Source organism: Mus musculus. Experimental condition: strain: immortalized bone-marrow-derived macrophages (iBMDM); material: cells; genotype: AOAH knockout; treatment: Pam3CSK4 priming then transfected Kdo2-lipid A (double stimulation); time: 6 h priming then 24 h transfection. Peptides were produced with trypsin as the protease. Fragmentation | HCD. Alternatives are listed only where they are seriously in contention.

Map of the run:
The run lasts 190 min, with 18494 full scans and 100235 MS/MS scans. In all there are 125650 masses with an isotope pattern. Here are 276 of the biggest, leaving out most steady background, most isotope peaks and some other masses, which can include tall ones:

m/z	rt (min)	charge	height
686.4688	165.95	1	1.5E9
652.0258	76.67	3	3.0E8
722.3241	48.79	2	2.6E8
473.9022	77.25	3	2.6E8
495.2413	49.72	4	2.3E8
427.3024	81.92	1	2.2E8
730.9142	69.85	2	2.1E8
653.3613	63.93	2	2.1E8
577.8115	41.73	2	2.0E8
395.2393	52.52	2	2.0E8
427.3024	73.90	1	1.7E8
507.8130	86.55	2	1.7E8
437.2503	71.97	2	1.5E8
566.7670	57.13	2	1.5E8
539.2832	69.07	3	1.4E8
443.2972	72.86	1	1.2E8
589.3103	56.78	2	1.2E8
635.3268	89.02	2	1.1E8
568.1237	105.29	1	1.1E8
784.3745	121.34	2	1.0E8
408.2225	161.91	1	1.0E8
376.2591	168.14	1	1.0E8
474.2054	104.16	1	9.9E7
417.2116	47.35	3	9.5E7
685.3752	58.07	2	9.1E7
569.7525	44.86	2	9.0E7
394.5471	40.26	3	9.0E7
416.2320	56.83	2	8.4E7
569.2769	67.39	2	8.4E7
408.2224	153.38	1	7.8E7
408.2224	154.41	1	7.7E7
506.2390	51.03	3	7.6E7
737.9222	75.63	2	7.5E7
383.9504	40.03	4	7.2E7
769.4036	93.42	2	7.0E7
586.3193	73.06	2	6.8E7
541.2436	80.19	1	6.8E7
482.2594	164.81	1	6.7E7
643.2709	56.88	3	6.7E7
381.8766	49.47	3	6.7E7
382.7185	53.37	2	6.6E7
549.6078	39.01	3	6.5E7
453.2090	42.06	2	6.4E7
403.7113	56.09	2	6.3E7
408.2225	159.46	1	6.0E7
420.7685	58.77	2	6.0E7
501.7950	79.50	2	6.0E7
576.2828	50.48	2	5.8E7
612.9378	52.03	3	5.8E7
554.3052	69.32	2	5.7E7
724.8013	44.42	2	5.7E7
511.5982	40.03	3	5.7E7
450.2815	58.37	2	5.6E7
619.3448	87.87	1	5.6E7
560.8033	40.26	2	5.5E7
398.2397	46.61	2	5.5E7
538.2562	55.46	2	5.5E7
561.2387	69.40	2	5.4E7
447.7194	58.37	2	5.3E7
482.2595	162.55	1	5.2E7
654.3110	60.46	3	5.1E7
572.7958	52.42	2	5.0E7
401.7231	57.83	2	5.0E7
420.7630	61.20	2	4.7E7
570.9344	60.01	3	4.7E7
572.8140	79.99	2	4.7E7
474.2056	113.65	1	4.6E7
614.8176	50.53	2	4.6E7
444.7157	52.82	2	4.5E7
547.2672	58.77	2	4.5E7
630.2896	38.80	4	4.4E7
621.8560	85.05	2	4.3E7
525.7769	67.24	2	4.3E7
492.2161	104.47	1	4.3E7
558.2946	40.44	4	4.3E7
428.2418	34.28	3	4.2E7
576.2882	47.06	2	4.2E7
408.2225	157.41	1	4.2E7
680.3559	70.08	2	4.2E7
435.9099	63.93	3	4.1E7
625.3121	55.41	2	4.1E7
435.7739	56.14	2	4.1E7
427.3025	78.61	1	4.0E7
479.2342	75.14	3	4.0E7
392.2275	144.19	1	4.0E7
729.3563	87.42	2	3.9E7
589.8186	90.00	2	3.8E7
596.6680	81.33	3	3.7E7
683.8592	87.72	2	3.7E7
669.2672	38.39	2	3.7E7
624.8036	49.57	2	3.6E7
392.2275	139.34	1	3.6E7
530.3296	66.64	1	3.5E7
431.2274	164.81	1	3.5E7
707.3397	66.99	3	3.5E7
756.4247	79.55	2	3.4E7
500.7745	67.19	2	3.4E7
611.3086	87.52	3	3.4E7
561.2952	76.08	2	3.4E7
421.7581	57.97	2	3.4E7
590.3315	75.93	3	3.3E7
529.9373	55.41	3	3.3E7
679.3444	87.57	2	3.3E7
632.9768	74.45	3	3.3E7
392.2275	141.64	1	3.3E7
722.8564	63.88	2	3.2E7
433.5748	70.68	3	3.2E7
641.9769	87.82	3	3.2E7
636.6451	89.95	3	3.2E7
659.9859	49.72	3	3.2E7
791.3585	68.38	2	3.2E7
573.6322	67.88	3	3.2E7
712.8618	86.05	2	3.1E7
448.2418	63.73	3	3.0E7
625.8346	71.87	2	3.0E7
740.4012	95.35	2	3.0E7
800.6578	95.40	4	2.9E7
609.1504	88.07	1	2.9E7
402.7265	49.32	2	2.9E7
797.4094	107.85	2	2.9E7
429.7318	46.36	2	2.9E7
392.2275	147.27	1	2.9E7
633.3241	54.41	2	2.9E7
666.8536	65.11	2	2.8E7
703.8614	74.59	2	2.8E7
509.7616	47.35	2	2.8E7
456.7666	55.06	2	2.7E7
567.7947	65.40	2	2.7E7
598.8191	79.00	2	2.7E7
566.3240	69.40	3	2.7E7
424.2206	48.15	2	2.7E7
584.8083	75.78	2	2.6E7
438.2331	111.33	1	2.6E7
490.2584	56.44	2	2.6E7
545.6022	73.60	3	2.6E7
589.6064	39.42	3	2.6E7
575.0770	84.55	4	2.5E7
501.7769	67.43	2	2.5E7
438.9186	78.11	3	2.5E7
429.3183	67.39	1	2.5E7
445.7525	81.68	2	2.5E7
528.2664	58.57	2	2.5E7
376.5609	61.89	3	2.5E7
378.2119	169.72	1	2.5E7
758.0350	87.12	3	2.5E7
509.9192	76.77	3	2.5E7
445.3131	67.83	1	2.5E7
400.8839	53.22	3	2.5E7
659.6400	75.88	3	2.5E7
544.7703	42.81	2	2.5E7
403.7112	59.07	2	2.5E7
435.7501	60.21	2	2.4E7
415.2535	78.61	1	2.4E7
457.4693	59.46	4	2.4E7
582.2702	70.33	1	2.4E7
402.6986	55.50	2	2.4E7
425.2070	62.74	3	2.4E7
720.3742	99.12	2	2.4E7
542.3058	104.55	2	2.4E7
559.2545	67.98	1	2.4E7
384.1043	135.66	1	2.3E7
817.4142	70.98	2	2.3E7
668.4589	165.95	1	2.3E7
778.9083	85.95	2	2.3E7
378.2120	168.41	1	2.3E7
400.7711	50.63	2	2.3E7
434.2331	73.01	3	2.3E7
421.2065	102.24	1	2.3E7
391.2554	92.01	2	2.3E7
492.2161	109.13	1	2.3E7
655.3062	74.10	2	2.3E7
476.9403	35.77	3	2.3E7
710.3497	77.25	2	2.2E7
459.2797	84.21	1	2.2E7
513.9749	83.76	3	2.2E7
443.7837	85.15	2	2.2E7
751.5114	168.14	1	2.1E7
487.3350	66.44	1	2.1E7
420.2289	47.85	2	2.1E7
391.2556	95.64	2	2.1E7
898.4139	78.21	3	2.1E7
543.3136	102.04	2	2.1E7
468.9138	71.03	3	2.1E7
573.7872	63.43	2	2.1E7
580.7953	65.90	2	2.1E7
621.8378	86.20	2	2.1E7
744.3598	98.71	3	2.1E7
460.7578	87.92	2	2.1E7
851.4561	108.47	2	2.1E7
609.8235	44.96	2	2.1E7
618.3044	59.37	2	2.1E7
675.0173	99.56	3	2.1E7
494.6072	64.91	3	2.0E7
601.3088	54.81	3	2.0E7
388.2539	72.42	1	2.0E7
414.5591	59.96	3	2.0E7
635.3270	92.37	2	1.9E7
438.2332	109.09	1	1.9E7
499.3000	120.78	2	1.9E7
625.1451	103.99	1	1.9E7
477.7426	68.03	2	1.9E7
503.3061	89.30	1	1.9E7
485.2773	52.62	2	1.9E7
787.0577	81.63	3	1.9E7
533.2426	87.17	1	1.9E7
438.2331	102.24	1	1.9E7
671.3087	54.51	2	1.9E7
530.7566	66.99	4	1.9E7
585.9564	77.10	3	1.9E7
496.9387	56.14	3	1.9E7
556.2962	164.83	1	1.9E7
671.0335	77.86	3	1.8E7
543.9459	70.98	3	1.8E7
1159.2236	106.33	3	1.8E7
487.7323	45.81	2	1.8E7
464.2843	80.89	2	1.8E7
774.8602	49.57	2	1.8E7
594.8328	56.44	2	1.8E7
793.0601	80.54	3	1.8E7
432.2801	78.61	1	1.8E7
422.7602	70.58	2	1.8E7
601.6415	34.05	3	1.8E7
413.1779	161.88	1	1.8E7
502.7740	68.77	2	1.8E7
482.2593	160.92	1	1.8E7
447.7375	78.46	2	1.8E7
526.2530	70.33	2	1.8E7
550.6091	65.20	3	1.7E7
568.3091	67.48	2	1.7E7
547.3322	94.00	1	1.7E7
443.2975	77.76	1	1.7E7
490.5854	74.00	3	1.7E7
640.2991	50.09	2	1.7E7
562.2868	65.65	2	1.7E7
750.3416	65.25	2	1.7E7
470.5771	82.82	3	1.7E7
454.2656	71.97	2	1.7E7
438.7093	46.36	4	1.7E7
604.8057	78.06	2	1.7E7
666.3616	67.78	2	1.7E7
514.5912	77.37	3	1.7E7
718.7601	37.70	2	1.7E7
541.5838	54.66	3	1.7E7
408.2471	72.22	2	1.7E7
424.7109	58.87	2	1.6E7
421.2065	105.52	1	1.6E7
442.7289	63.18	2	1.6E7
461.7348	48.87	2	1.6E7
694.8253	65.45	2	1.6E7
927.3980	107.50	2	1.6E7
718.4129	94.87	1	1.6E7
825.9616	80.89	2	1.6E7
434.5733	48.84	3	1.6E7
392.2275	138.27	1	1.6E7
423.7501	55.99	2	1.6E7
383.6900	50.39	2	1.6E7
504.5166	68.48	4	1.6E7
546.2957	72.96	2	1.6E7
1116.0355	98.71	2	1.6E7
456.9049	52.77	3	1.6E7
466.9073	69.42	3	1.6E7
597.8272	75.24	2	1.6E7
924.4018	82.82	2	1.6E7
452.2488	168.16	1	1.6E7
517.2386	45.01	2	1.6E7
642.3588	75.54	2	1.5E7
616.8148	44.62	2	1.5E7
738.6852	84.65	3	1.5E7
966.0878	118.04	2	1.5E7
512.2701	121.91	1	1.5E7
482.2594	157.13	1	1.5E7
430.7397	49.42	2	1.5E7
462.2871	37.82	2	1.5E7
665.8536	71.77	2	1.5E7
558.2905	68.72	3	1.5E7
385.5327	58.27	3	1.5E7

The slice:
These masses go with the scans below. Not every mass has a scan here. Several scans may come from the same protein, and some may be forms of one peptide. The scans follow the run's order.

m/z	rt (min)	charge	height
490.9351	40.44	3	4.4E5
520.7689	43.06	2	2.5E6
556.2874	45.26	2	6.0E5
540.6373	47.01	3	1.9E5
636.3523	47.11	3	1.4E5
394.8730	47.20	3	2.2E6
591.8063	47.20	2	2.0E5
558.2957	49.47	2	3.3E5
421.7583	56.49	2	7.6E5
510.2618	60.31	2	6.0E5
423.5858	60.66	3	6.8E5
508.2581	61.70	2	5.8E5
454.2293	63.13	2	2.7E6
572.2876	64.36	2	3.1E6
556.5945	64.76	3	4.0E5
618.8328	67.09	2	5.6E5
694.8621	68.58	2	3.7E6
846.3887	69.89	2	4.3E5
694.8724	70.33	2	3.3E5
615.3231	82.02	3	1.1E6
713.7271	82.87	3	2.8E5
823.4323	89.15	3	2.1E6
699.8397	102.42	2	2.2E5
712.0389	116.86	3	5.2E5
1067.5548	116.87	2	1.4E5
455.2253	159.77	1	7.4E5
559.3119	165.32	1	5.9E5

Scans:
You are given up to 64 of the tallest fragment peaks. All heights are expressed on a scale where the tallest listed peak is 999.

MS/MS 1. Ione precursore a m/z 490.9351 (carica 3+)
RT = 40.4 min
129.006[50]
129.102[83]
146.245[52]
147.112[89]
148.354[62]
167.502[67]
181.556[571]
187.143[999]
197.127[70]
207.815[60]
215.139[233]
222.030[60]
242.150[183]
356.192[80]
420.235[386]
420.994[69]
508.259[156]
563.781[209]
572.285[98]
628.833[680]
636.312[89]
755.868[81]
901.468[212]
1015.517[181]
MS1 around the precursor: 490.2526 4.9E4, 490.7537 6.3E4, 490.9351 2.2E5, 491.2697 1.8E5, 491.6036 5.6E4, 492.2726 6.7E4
Labelled peaks: y1 +K at 147.11, y7 at 901.47, y8 +N at 1015.52, y8(2+) at 508.26, y9(2+) +Q at 572.29, y10(2+) +I at 628.83, b2 +TI at 215.14, y1-H2O at 129.10, y9-NH3(2+) at 563.78, b2-H2O at 197.13, a2 at 187.14, int IQ at 242.15, int IQN at 356.19
Leading candidate: TIIQNPTDQQK[Carbamidomethyl]K - very low; alternatively TIIQNPTD[Carbamidomethyl]QQKK - very low
Same sequence; the site is what is uncertain.

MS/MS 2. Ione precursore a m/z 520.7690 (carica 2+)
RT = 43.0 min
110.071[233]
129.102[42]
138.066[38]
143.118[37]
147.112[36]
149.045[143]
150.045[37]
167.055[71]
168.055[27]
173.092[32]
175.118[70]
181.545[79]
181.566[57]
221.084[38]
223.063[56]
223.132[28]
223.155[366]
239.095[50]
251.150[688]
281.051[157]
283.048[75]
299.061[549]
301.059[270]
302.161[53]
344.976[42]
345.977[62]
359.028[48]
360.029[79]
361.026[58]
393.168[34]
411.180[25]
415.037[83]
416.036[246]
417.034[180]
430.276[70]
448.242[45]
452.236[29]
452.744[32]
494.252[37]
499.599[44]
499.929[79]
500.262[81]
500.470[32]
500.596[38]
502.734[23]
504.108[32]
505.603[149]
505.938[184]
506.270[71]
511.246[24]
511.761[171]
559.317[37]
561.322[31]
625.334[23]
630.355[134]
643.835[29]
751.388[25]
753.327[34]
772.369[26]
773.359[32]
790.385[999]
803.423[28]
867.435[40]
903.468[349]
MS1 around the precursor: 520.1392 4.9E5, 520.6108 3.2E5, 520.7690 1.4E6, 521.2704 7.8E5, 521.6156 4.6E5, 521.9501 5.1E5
Labelled peaks: y1 +R at 175.12, y4 +AAL at 430.28, y5 +E at 559.32, y6 +A at 630.36, y7 +C[Carbamidomethyl] at 790.39, y8 +L at 903.47, y8(2+) at 452.24, b2 +HL at 251.15, b3 +C[Carbamidomethyl] at 411.18, b7 at 753.33, y7-H2O at 772.37, y7-NH3 at 773.36, b3-H2O at 393.17, a2 at 223.16, parent-H2O(2+) at 511.76, Imm-H at 110.07
Leading candidate: HLC[Carbamidomethyl]AEAALR - high

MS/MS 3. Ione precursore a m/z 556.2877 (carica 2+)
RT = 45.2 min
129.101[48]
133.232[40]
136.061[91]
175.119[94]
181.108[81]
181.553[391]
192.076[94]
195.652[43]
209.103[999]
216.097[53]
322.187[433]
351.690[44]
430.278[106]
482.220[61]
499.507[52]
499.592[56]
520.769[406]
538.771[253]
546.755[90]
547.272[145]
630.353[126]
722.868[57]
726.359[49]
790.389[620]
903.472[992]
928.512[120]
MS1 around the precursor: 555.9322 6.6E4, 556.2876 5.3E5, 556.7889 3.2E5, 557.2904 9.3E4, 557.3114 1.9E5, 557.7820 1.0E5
Against scan 2, the neutral mass is about 71.04 Da heavier. Recurring here: scan 2's y1, y4, y6, y7 and y8. Moved by the same mass: scan 2's b2 to 322.19 (b3 here), b3 to 482.22 (b4 here).
Labelled peaks: y1 +R at 175.12, y4 +AAL at 430.28, y6 +AE at 630.35, y7 +C[Carbamidomethyl] at 790.39, y8 +L at 903.47, y9(2+) +H at 520.77, b2 +AH at 209.10, b3 +L at 322.19, b4 +C[Carbamidomethyl] at 482.22, a2 at 181.11
Leading candidate: AHLC[Carbamidomethyl]AEAALR - high

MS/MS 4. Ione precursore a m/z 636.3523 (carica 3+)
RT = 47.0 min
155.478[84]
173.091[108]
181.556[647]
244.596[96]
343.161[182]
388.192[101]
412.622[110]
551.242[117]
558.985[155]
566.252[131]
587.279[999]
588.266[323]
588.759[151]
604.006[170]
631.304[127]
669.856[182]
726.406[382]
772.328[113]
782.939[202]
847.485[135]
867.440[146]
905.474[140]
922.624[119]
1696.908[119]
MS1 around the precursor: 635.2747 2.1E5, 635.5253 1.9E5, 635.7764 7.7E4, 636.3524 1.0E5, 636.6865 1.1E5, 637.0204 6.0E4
Labelled peaks: nothing assigned
Leading candidate: no peptide assigned

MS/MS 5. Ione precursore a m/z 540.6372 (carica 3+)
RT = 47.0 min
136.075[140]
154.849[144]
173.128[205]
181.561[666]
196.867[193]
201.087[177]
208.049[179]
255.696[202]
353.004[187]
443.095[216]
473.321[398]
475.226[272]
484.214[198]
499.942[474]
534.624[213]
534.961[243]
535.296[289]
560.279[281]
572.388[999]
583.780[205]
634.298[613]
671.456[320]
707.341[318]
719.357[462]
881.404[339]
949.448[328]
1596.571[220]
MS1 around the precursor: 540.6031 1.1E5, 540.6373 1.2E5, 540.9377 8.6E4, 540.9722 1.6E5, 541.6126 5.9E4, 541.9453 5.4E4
Labelled peaks: y3 +LK[Carbamidomethyl]R at 473.32, y4 +V at 572.39, y5 +V at 671.46, b5 at 560.28, b6 +F at 707.34, b8 +NQ at 949.45, b8(2+) at 475.23, parent-NH3(3+) at 534.96, parent-NH3(3+)+i at 535.30
Leading candidate: RTNSTFNQVVLK[Carbamidomethyl]R - low

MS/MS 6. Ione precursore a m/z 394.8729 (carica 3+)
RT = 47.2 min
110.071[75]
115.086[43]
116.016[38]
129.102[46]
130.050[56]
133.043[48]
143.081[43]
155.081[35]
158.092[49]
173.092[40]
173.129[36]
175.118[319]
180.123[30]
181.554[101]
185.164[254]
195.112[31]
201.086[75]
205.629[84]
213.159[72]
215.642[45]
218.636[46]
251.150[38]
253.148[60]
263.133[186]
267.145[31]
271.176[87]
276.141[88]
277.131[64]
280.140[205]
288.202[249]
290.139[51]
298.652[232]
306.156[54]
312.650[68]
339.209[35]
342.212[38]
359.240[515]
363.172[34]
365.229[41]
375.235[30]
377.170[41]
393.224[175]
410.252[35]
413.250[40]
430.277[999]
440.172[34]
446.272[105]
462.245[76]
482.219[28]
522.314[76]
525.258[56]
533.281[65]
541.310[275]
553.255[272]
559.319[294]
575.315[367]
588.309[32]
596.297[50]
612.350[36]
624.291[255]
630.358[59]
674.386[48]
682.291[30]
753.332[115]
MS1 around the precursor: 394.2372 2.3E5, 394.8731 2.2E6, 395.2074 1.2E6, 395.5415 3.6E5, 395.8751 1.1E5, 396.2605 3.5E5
Relative to scan 3, this peptide measures about 71.04 Da heavier. Shared peaks include that scan's y1, y4 and y6. Shifted by that mass: scan 3's b2 to 280.14 (b3 here), b3 to 393.22 (b4 here), b4 to 553.26 (b5 here).
Labelled peaks: y1 +R at 175.12, y2 +L at 288.20, y3 +A at 359.24, y3(2+) at 180.12, y4 +A at 430.28, y4(2+) at 215.64, y5 +E at 559.32, y6 +A at 630.36, b2 +AA at 143.08, b3 +H at 280.14, b4 +L at 393.22, b5 +C[Carbamidomethyl] at 553.26, b5(2+) at 277.13, b6 +A at 624.29, b6(2+) at 312.65, b7 +E at 753.33, b7(2+) at 377.17, y1-NH3 at 158.09, y2-NH3 at 271.18, y3-NH3 at 342.21, y4-NH3 at 413.25, y5-H2O at 541.31, y6-H2O at 612.35, a2 at 115.09, a4 at 365.23, a5 at 525.26, a6 at 596.30, int AE-CO at 173.09, int AE at 201.09, int HL at 251.15, int AHLC[Carbamidomethyl] at 482.22, Imm-H at 110.07, Imm-C(cam) at 133.04
Leading candidate: AAHLC[Carbamidomethyl]AEAALR - high

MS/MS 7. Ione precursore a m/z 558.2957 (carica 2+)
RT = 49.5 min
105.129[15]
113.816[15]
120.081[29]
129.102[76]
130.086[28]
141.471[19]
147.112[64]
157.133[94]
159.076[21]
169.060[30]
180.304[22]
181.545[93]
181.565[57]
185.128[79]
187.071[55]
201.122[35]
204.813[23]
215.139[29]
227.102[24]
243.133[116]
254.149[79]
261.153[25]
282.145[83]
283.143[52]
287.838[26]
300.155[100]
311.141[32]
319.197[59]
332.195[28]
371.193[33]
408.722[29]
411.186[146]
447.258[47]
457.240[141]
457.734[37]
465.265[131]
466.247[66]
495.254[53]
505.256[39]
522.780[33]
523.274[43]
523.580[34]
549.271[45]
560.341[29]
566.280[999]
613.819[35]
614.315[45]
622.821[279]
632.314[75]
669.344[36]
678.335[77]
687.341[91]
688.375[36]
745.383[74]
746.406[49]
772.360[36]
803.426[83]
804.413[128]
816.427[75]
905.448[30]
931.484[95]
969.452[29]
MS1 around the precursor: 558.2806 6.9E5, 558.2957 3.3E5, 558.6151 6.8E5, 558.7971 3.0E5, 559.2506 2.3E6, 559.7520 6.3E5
Labelled peaks: y1 +K at 147.11, y2 +N at 261.15, y3 +A at 332.20, y4 +Y at 495.25, y5 +H at 632.31, y7 +AL at 816.43, y7(2+) at 408.72, y8(2+) +I at 465.27, y9(2+) +D at 522.78, b2 +AD at 187.07, b3 +I at 300.16, b4 +A at 371.19, y1-H2O at 129.10, y1-NH3 at 130.09, b2-H2O at 169.06, b3-H2O at 282.15, a2 at 159.08
Leading candidate: ADIALHYANK - high

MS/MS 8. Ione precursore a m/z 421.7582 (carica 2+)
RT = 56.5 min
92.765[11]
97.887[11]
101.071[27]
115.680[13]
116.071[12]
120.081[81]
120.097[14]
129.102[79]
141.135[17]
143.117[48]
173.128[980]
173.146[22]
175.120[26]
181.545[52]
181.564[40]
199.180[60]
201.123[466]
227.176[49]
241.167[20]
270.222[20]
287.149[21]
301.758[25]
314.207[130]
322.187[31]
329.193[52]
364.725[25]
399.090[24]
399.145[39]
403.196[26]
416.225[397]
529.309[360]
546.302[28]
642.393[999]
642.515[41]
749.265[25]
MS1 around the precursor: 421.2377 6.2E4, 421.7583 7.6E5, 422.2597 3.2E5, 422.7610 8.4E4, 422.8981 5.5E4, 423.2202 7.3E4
Labelled peaks: y1 +R at 175.12, y3 +GP at 329.19, y4 +S at 416.23, y5 +L at 529.31, y6 +L at 642.39, b2 +TV at 201.12, b3 +L at 314.21, a2 at 173.13, int LL-CO at 199.18, int LL at 227.18
Leading candidate: TVLLSGPR - high

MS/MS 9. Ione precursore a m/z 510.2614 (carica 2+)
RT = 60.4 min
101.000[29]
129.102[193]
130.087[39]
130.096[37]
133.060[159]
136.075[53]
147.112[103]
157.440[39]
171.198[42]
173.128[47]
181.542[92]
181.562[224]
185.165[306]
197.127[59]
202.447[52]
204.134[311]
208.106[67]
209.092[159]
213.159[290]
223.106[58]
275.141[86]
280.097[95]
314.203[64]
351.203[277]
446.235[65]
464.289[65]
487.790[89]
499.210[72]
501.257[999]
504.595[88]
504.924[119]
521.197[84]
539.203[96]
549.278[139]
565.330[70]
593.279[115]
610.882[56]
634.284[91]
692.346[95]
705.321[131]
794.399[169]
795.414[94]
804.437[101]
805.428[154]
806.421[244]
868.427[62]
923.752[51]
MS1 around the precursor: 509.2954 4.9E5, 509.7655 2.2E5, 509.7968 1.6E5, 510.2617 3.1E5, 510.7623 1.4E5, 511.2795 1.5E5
Labelled peaks: y1 +K at 147.11, y2 +G at 204.13, y3 +F at 351.20, y4 +I at 464.29, y5 +T at 565.33, y8 +GGD at 794.40, y9(2+) +P at 446.24, y1-H2O at 129.10, y1-NH3 at 130.09, b2-H2O at 208.11, b2-NH3 at 209.09, b6-NH3 at 539.20, parent-H2O(2+) at 501.26
Leading candidate: QPGGDTIFGK - high

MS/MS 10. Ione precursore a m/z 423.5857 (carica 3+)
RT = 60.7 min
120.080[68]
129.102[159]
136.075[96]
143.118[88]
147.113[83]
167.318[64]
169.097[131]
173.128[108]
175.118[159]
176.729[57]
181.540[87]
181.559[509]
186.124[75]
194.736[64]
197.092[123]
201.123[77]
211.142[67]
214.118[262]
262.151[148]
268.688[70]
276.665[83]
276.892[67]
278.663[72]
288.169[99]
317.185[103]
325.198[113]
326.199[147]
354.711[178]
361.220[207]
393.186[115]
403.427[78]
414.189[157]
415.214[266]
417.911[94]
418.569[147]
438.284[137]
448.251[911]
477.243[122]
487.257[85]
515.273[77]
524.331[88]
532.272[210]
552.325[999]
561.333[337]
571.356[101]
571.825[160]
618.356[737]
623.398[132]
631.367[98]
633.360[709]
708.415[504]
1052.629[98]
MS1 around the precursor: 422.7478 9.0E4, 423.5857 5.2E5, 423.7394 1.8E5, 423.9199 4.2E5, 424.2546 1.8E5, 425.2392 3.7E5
Labelled peaks: y1 +R at 175.12, y2 +S at 262.15, y3 +V at 361.22, y4 +S at 448.25, y5 +L at 561.33, y6 +G at 618.36, b3 +RPA at 325.20, b4 +I at 438.28, b5 +N at 552.33, b5(2+) at 276.67, b6(2+) +V at 326.20, b7 +G at 708.42, b7(2+) at 354.71, a5 at 524.33, parent-NH3(3+) at 417.91, int PA at 169.10, int LS-CO at 173.13, int NV-CO at 186.12, int LS at 201.12, int NV at 214.12
Leading candidate: RPAINVGLSVSR - high

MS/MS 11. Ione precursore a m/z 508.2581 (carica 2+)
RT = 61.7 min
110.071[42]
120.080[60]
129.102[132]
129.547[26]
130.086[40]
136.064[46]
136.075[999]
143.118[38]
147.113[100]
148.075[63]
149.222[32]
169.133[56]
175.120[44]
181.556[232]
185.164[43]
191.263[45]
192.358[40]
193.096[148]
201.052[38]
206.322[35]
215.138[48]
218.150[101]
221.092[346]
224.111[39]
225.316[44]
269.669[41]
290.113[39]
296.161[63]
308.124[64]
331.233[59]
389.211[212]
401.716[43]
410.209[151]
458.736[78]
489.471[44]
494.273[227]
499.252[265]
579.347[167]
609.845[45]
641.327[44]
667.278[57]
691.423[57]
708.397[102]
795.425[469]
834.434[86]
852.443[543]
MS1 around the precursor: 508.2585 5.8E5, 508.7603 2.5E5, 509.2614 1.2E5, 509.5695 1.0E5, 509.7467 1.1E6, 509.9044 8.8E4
Labelled peaks: y1 +K at 147.11, y2 +A at 218.15, y3 +L at 331.23, y5 +TF at 579.35, y6 +E at 708.40, y7 +S at 795.43, y8 +G at 852.44, b2 +YG at 221.09, b3 +S at 308.12, y1-H2O at 129.10, y1-NH3 at 130.09, y7-H2O(2+) at 389.21, y8-H2O at 834.43, b3-H2O at 290.11, b6-H2O at 667.28, a2 at 193.10, parent-H2O(2+) at 499.25, Imm-F at 120.08, Imm-Y at 136.08
Leading candidate: YGSETFLAK - high

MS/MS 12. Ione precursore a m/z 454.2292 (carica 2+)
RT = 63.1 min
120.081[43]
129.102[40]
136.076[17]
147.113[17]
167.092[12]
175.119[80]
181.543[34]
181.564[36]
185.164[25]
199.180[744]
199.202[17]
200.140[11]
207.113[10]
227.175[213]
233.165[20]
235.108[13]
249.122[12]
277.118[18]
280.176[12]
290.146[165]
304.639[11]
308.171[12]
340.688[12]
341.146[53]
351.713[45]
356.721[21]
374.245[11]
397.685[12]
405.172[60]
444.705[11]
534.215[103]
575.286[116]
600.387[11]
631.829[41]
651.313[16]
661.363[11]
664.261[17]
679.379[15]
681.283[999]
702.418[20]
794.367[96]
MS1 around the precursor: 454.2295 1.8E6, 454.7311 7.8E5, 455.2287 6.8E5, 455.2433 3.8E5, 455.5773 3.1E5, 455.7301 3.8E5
Labelled peaks: y1 +R at 175.12, y2 +D at 290.15, y3 +D at 405.17, y4 +E at 534.22, y5 +F at 681.28, y5(2+) at 341.15, y6 +I at 794.37, y6(2+) at 397.69, b2 +II at 227.18, b3 +F at 374.25, y5-NH3 at 664.26, a2 at 199.18, int FE-CO at 249.12, int FE at 277.12, Imm-F at 120.08
Leading candidate: IIFEDDR - high

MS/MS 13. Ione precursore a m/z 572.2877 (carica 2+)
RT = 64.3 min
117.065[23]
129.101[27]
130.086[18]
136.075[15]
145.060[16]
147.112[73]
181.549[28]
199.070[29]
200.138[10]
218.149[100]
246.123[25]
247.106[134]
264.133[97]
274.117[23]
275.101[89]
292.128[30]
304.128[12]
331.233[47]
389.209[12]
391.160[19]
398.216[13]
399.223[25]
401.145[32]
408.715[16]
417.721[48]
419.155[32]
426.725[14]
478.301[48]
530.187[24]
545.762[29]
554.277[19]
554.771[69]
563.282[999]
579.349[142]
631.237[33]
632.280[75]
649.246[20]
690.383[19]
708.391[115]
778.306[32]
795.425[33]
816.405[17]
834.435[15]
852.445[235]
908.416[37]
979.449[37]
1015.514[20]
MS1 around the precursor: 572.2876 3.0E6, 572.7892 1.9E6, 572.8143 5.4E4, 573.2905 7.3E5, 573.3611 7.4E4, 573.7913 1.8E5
Relative to scan 11, the neutral mass is about 128.06 Da heavier. The peaks in common include scan 11's y1, y2, y3, y5, y6, y7 and y8.
Labelled peaks: y1 +K at 147.11, y2 +A at 218.15, y3 +L at 331.23, y4 +F at 478.30, y5 +T at 579.35, y6 +E at 708.39, y7 +S at 795.43, y7(2+) at 398.22, y8 +G at 852.45, y8(2+) at 426.73, y9 +Y at 1015.51, b2 +QY at 292.13, y1-H2O at 129.10, y1-NH3 at 130.09, y2-H2O at 200.14, y6-H2O at 690.38, y7-H2O(2+) at 389.21, y8-H2O at 834.44, y8-H2O(2+) at 417.72, b2-H2O at 274.12, b2-NH3 at 275.10, b4-NH3 at 419.16, b6-NH3 at 649.25, b8-H2O at 908.42, b9-H2O at 979.45, a2 at 264.13, parent-H2O(2+) at 563.28, int GS-CO at 117.07, int GS at 145.06, Imm-Y at 136.08
Leading candidate: QYGSETFLAK - high

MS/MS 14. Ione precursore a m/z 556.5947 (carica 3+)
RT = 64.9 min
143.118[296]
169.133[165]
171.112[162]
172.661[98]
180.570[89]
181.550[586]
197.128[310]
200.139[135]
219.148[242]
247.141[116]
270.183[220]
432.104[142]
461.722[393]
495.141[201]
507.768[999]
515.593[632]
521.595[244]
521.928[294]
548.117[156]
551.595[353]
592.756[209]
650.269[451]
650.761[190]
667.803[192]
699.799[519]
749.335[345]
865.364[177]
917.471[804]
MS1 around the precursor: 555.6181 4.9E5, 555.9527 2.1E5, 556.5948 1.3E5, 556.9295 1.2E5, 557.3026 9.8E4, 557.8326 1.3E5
Labelled peaks: y7(2+) at 461.72, y9(2+) +M[Oxidation]N[Deamidated] at 592.76, y10(2+) +D at 650.27, y11(2+) +V at 699.80, y12(2+) +V at 749.34, b2 +GL at 171.11, b3 +V at 270.18, y11-CH4SO(2+) at 667.80, a2 at 143.12
Leading candidate: GLVVDM[Oxidation]N[Deamidated]GFEEERR - fairly high

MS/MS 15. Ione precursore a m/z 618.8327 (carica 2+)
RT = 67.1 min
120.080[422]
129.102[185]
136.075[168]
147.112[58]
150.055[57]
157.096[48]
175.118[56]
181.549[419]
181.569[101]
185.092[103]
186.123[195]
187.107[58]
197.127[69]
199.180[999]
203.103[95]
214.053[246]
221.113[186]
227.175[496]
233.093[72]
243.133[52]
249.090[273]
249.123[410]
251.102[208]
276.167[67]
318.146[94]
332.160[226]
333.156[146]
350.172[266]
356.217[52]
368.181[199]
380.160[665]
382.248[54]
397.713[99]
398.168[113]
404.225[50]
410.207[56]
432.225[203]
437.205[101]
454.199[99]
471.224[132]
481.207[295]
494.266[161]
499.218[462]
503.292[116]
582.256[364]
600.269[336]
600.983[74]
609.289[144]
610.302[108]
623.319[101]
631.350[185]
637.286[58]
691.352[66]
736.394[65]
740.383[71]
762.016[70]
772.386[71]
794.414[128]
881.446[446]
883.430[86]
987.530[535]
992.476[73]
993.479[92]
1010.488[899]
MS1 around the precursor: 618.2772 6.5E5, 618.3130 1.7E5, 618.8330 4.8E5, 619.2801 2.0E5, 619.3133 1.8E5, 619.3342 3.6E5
Labelled peaks: y1 +R at 175.12, y2 +T at 276.17, y4 +NL at 503.29, y5 +Q at 631.35, y6 +Y at 794.41, y6(2+) at 397.71, y7 +S at 881.45, y8 +E at 1010.49, b2 +LI at 227.18, b3 +E at 356.22, y7-H2O(2+) at 432.23, y8-H2O at 992.48, a2 at 199.18, Imm-Y at 136.08
Leading candidate: LIESYQNLTR - high

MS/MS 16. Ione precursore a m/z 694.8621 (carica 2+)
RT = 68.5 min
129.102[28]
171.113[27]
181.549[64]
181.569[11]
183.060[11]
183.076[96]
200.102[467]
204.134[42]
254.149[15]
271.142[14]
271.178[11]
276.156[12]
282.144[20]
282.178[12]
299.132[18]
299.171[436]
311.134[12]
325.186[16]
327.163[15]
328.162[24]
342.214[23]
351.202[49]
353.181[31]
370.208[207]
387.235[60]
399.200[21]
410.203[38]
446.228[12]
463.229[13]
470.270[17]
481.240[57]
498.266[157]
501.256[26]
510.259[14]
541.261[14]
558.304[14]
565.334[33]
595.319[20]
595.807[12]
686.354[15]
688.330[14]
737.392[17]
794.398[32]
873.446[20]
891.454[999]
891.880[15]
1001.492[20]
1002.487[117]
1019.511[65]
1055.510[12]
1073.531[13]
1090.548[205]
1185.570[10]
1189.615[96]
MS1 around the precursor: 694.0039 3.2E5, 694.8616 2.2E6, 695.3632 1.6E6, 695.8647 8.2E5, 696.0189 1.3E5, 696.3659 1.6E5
Compared with scan 9, this peptide measures about 369.20 Da heavier. The peaks in common include that scan's y2, y3, y5, y8 and y9(2+).
Labelled peaks: y2 +GK at 204.13, y3 +F at 351.20, y5 +TI at 565.33, y8 +GGD at 794.40, y9 +P at 891.45, y9(2+) at 446.23, y10 +Q at 1019.51, y10(2+) at 510.26, y11 +A at 1090.55, y12 +V at 1189.62, b2 +AQ at 200.10, b3 +V at 299.17, b4 +A at 370.21, b5 +Q at 498.27, b6 +P at 595.32, y1-H2O at 129.10, y9-H2O at 873.45, y10-H2O at 1001.49, y10-NH3 at 1002.49, y10-H2O(2+) at 501.26, y11-NH3 at 1073.53, b2-NH3 at 183.08, b3-NH3 at 282.14, b4-NH3 at 353.18, b5-NH3 at 481.24, a3 at 271.18, a4 at 342.21, a5 at 470.27, parent-NH3(2+) at 686.35, int VA at 171.11, int PGGDTI at 541.26
Leading candidate: AQVAQPGGDTIFGK - high

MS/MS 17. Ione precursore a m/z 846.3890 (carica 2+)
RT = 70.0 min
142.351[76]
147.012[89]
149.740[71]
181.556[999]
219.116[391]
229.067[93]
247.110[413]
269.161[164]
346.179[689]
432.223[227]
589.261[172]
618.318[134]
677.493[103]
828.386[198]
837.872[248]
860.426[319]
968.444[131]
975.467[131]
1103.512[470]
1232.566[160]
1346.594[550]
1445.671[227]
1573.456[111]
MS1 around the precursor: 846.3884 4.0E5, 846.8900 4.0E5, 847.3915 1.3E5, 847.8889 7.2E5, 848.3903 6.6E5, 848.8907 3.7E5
Labelled peaks: y2 +HI at 269.16, y3 +Y at 432.22, y5 +SV at 618.32, y8 +GGQ at 860.43, y9 +D at 975.47, y11 +GA at 1103.51, y12 +E at 1232.57, y13 +N at 1346.59, y14 +V at 1445.67, b2 +M[Oxidation]V at 247.11, b3 +V at 346.18, b5 +NE at 589.26, a2 at 219.12, parent-NH3(2+) at 837.87
Leading candidate: M[Oxidation]VVNEGADGGQSVYHI - high

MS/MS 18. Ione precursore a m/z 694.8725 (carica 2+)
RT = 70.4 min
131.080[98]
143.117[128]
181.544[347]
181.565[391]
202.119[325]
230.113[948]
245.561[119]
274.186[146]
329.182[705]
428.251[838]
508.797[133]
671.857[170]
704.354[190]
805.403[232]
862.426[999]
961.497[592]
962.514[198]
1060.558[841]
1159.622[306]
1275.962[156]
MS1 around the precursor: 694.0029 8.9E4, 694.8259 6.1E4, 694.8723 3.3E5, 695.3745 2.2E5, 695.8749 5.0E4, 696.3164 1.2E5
Labelled peaks: y2 +VR at 274.19, y6 at 704.35, y7 +T at 805.40, y8 +G at 862.43, y9 +V at 961.50, y10 +V at 1060.56, y11 +V at 1159.62, b2 +[Carbamidomethyl]-TA at 230.11, b3 +V at 329.18, b4 +V at 428.25, a1 at 131.08, a2 at 202.12
Leading candidate: [Carbamidomethyl]-TAVVVGTVTDDVR - medium

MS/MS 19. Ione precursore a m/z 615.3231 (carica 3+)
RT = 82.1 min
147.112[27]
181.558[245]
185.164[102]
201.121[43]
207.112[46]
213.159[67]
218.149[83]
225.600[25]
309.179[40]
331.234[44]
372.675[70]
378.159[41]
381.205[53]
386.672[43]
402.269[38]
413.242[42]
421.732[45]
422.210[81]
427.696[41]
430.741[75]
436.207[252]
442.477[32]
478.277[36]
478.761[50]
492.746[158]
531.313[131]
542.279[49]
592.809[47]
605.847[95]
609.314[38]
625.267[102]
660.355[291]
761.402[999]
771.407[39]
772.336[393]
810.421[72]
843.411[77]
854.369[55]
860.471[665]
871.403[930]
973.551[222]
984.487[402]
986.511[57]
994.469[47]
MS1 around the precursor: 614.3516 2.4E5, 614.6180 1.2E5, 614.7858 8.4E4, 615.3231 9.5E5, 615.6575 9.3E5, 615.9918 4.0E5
Labelled peaks: y1 +K at 147.11, y2 +A at 218.15, y3 +I at 331.23, y4 +A at 402.27, y5 +E at 531.31, y6 +E at 660.36, y7 +T at 761.40, y7(2+) at 381.21, y8 +V at 860.47, y8(2+) at 430.74, y9 +I at 973.55, b7 at 625.27, b8 +F at 772.34, b8(2+) at 386.67, b9 +V at 871.40, b9(2+) at 436.21, b10 +I at 984.49, b10(2+) at 492.75, b11(2+) +V at 542.28, b12(2+) +T at 592.81, y2-NH3 at 201.12, y8-H2O(2+) at 421.73, y9-H2O(2+) at 478.28, b8-NH3(2+) at 378.16, b9-NH3 at 854.37, b9-NH3(2+) at 427.70, a9 at 843.41, parent-H2O(3+) at 609.31, int VI-CO at 185.16, int VI at 213.16
Leading candidate: NSSHAGAFVIVTEEAIAK - high

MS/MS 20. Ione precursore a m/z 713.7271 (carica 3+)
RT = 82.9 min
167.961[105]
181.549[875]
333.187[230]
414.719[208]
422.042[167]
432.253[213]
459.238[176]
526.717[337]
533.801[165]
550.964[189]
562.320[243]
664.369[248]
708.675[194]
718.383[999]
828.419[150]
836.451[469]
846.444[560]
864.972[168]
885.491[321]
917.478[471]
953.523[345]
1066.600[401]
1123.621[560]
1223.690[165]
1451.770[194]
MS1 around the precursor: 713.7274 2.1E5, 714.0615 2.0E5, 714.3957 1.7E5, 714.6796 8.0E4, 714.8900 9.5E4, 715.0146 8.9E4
Labelled peaks: y3 +TGR at 333.19, y4 +V at 432.25, y7 +GTQ at 718.38, y8 +Q at 846.44, y9 +A at 917.48, y9(2+) at 459.24, b9 at 953.52, b10 +I at 1066.60, b10(2+) at 533.80, b11 +G at 1123.62, b11(2+) at 562.32, y8-H2O at 828.42, y8-H2O(2+) at 414.72, b8-H2O at 836.45
Leading candidate: IANVAHTFVIGVAQGTQVTGR - fairly high

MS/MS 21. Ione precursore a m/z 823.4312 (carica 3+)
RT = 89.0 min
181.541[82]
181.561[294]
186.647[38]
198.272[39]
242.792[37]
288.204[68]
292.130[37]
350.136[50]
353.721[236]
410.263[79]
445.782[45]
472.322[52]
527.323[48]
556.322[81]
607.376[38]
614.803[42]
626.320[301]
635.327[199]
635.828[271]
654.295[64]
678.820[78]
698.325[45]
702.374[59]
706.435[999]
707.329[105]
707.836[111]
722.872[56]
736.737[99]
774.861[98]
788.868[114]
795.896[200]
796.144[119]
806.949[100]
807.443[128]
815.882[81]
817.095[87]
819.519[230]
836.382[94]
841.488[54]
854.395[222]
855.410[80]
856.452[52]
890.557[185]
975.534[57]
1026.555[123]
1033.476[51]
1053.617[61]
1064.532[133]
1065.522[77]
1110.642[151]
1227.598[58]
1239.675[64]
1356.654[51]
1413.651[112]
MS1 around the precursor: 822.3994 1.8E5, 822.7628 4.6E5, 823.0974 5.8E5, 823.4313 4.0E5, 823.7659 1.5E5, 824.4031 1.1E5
Labelled peaks: y2 +LR at 288.20, y6 at 706.44, y6(2+) at 353.72, y7 +I at 819.52, y7(2+) at 410.26
Leading candidate: C[Carbamidomethyl]APPAAGFLYWVGASTIAYLALR - very low

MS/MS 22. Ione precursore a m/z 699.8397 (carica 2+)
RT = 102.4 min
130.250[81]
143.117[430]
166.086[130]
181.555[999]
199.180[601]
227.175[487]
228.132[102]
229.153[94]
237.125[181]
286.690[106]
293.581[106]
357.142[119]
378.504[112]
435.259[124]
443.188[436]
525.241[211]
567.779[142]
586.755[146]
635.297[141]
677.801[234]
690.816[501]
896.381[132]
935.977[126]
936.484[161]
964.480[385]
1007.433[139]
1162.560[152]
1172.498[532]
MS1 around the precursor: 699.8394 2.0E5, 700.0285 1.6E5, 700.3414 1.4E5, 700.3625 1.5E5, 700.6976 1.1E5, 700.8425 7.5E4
Against scan 12, the neutral mass is about 491.22 Da heavier. Recurring here: that scan's b2. Shifted by that mass, divided by the ion's charge: that scan's y3 to 896.38 (y7 here), y5 to 1172.50 (y9 here), y5(2+) to 586.76 (y9(2+) here).
Labelled peaks: y1 +F at 166.09, y2 +A at 237.13, y7 at 896.38, y9 +FE at 1172.50, y9(2+) at 586.76, b2 +II at 227.18, b8(2+) at 525.24, b9 +L at 1162.56, y8-H2O at 1007.43, a2 at 199.18
Leading candidate: IIFEDDRC[Carbamidomethyl]LAF - high

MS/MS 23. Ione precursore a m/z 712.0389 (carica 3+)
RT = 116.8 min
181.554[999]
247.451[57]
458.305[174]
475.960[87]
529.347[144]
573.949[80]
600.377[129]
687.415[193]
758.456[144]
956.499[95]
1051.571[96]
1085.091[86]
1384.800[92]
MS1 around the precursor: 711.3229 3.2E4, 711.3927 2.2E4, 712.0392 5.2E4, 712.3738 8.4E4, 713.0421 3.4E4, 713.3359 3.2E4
Labelled peaks: y4 at 458.31, y5 +A at 529.35, y6 +A at 600.38, y7 +S at 687.42, y8 +A at 758.46
Leading candidate: LEGSEVQLVEYEASAAGLIR - fairly high

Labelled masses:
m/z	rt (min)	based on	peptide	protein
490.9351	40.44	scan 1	TIIQNPTDQQK[Carbamidomethyl]K (only a guess)	Pa2g4, if the peptide is right
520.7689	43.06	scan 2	HLC[Carbamidomethyl]AEAALR	Pa2g4
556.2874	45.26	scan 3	AHLC[Carbamidomethyl]AEAALR	Pa2g4
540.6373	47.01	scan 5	RTNSTFNQVVLK[Carbamidomethyl]R (only a guess)	Rpl18, if the peptide is right
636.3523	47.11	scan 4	unlabelled	-
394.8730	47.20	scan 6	AAHLC[Carbamidomethyl]AEAALR	Pa2g4
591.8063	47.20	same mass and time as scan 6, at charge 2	AAHLC[Carbamidomethyl]AEAALR	Pa2g4
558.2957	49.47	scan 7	ADIALHYANK	Cct8
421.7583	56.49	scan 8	TVLLSGPR	Rpl18
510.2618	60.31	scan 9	QPGGDTIFGK	Hint1
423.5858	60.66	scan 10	RPAINVGLSVSR	Atp5f1a
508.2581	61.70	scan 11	YGSETFLAK	Cct8
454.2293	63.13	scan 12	IIFEDDR	Hint1
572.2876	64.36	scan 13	QYGSETFLAK	Cct8
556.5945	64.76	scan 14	GLVVDM[Oxidation]N[Deamidated]GFEEERR	Aars1
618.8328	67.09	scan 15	LIESYQNLTR	Abi1
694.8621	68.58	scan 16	AQVAQPGGDTIFGK	Hint1
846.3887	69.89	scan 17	M[Oxidation]VVNEGADGGQSVYHI	Hint1
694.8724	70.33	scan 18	[Carbamidomethyl]-TAVVVGTVTDDVR (uncertain)	Rpl18, if the peptide is right
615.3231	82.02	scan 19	NSSHAGAFVIVTEEAIAK	Aars1
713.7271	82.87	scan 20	IANVAHTFVIGVAQGTQVTGR	Pa2g4
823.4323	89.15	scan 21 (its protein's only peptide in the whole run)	C[Carbamidomethyl]APPAAGFLYWVGASTIAYLALR (only a guess)	Hsd17b12, if the peptide is right (rests on one peptide)
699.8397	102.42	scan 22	IIFEDDRC[Carbamidomethyl]LAF	Hint1
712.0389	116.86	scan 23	LEGSEVQLVEYEASAAGLIR	Dpp3
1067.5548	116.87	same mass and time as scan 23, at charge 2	LEGSEVQLVEYEASAAGLIR	Dpp3
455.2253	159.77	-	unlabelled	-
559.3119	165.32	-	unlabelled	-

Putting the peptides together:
- Scans 2, 3, 6 and 20: 4 peptides of Proliferation-associated protein 2G4 (Pa2g4, P50580). These scans cover residues 118-138 and 145-155 of its 394 residues. Scan 1 may belong here too.
- Scans 7, 11 and 13: 3 peptides of T-complex protein 1 subunit theta (Cct8, P42932). These scans cover residues 172-181 and 298-307 of its 548 residues.
- Scans 9, 12, 16, 17 and 22: 5 peptides of Adenosine 5'-monophosphoramidase HINT1 (Hint1, P70349). These scans cover residues 8-21, 31-41 and 96-111 of its 126 residues.
- Scans 14 and 19: 2 peptides of Alanine--tRNA ligase, cytoplasmic (Aars1, Q8BGQ7). These scans cover residues 433-446 and 730-747 of its 968 residues.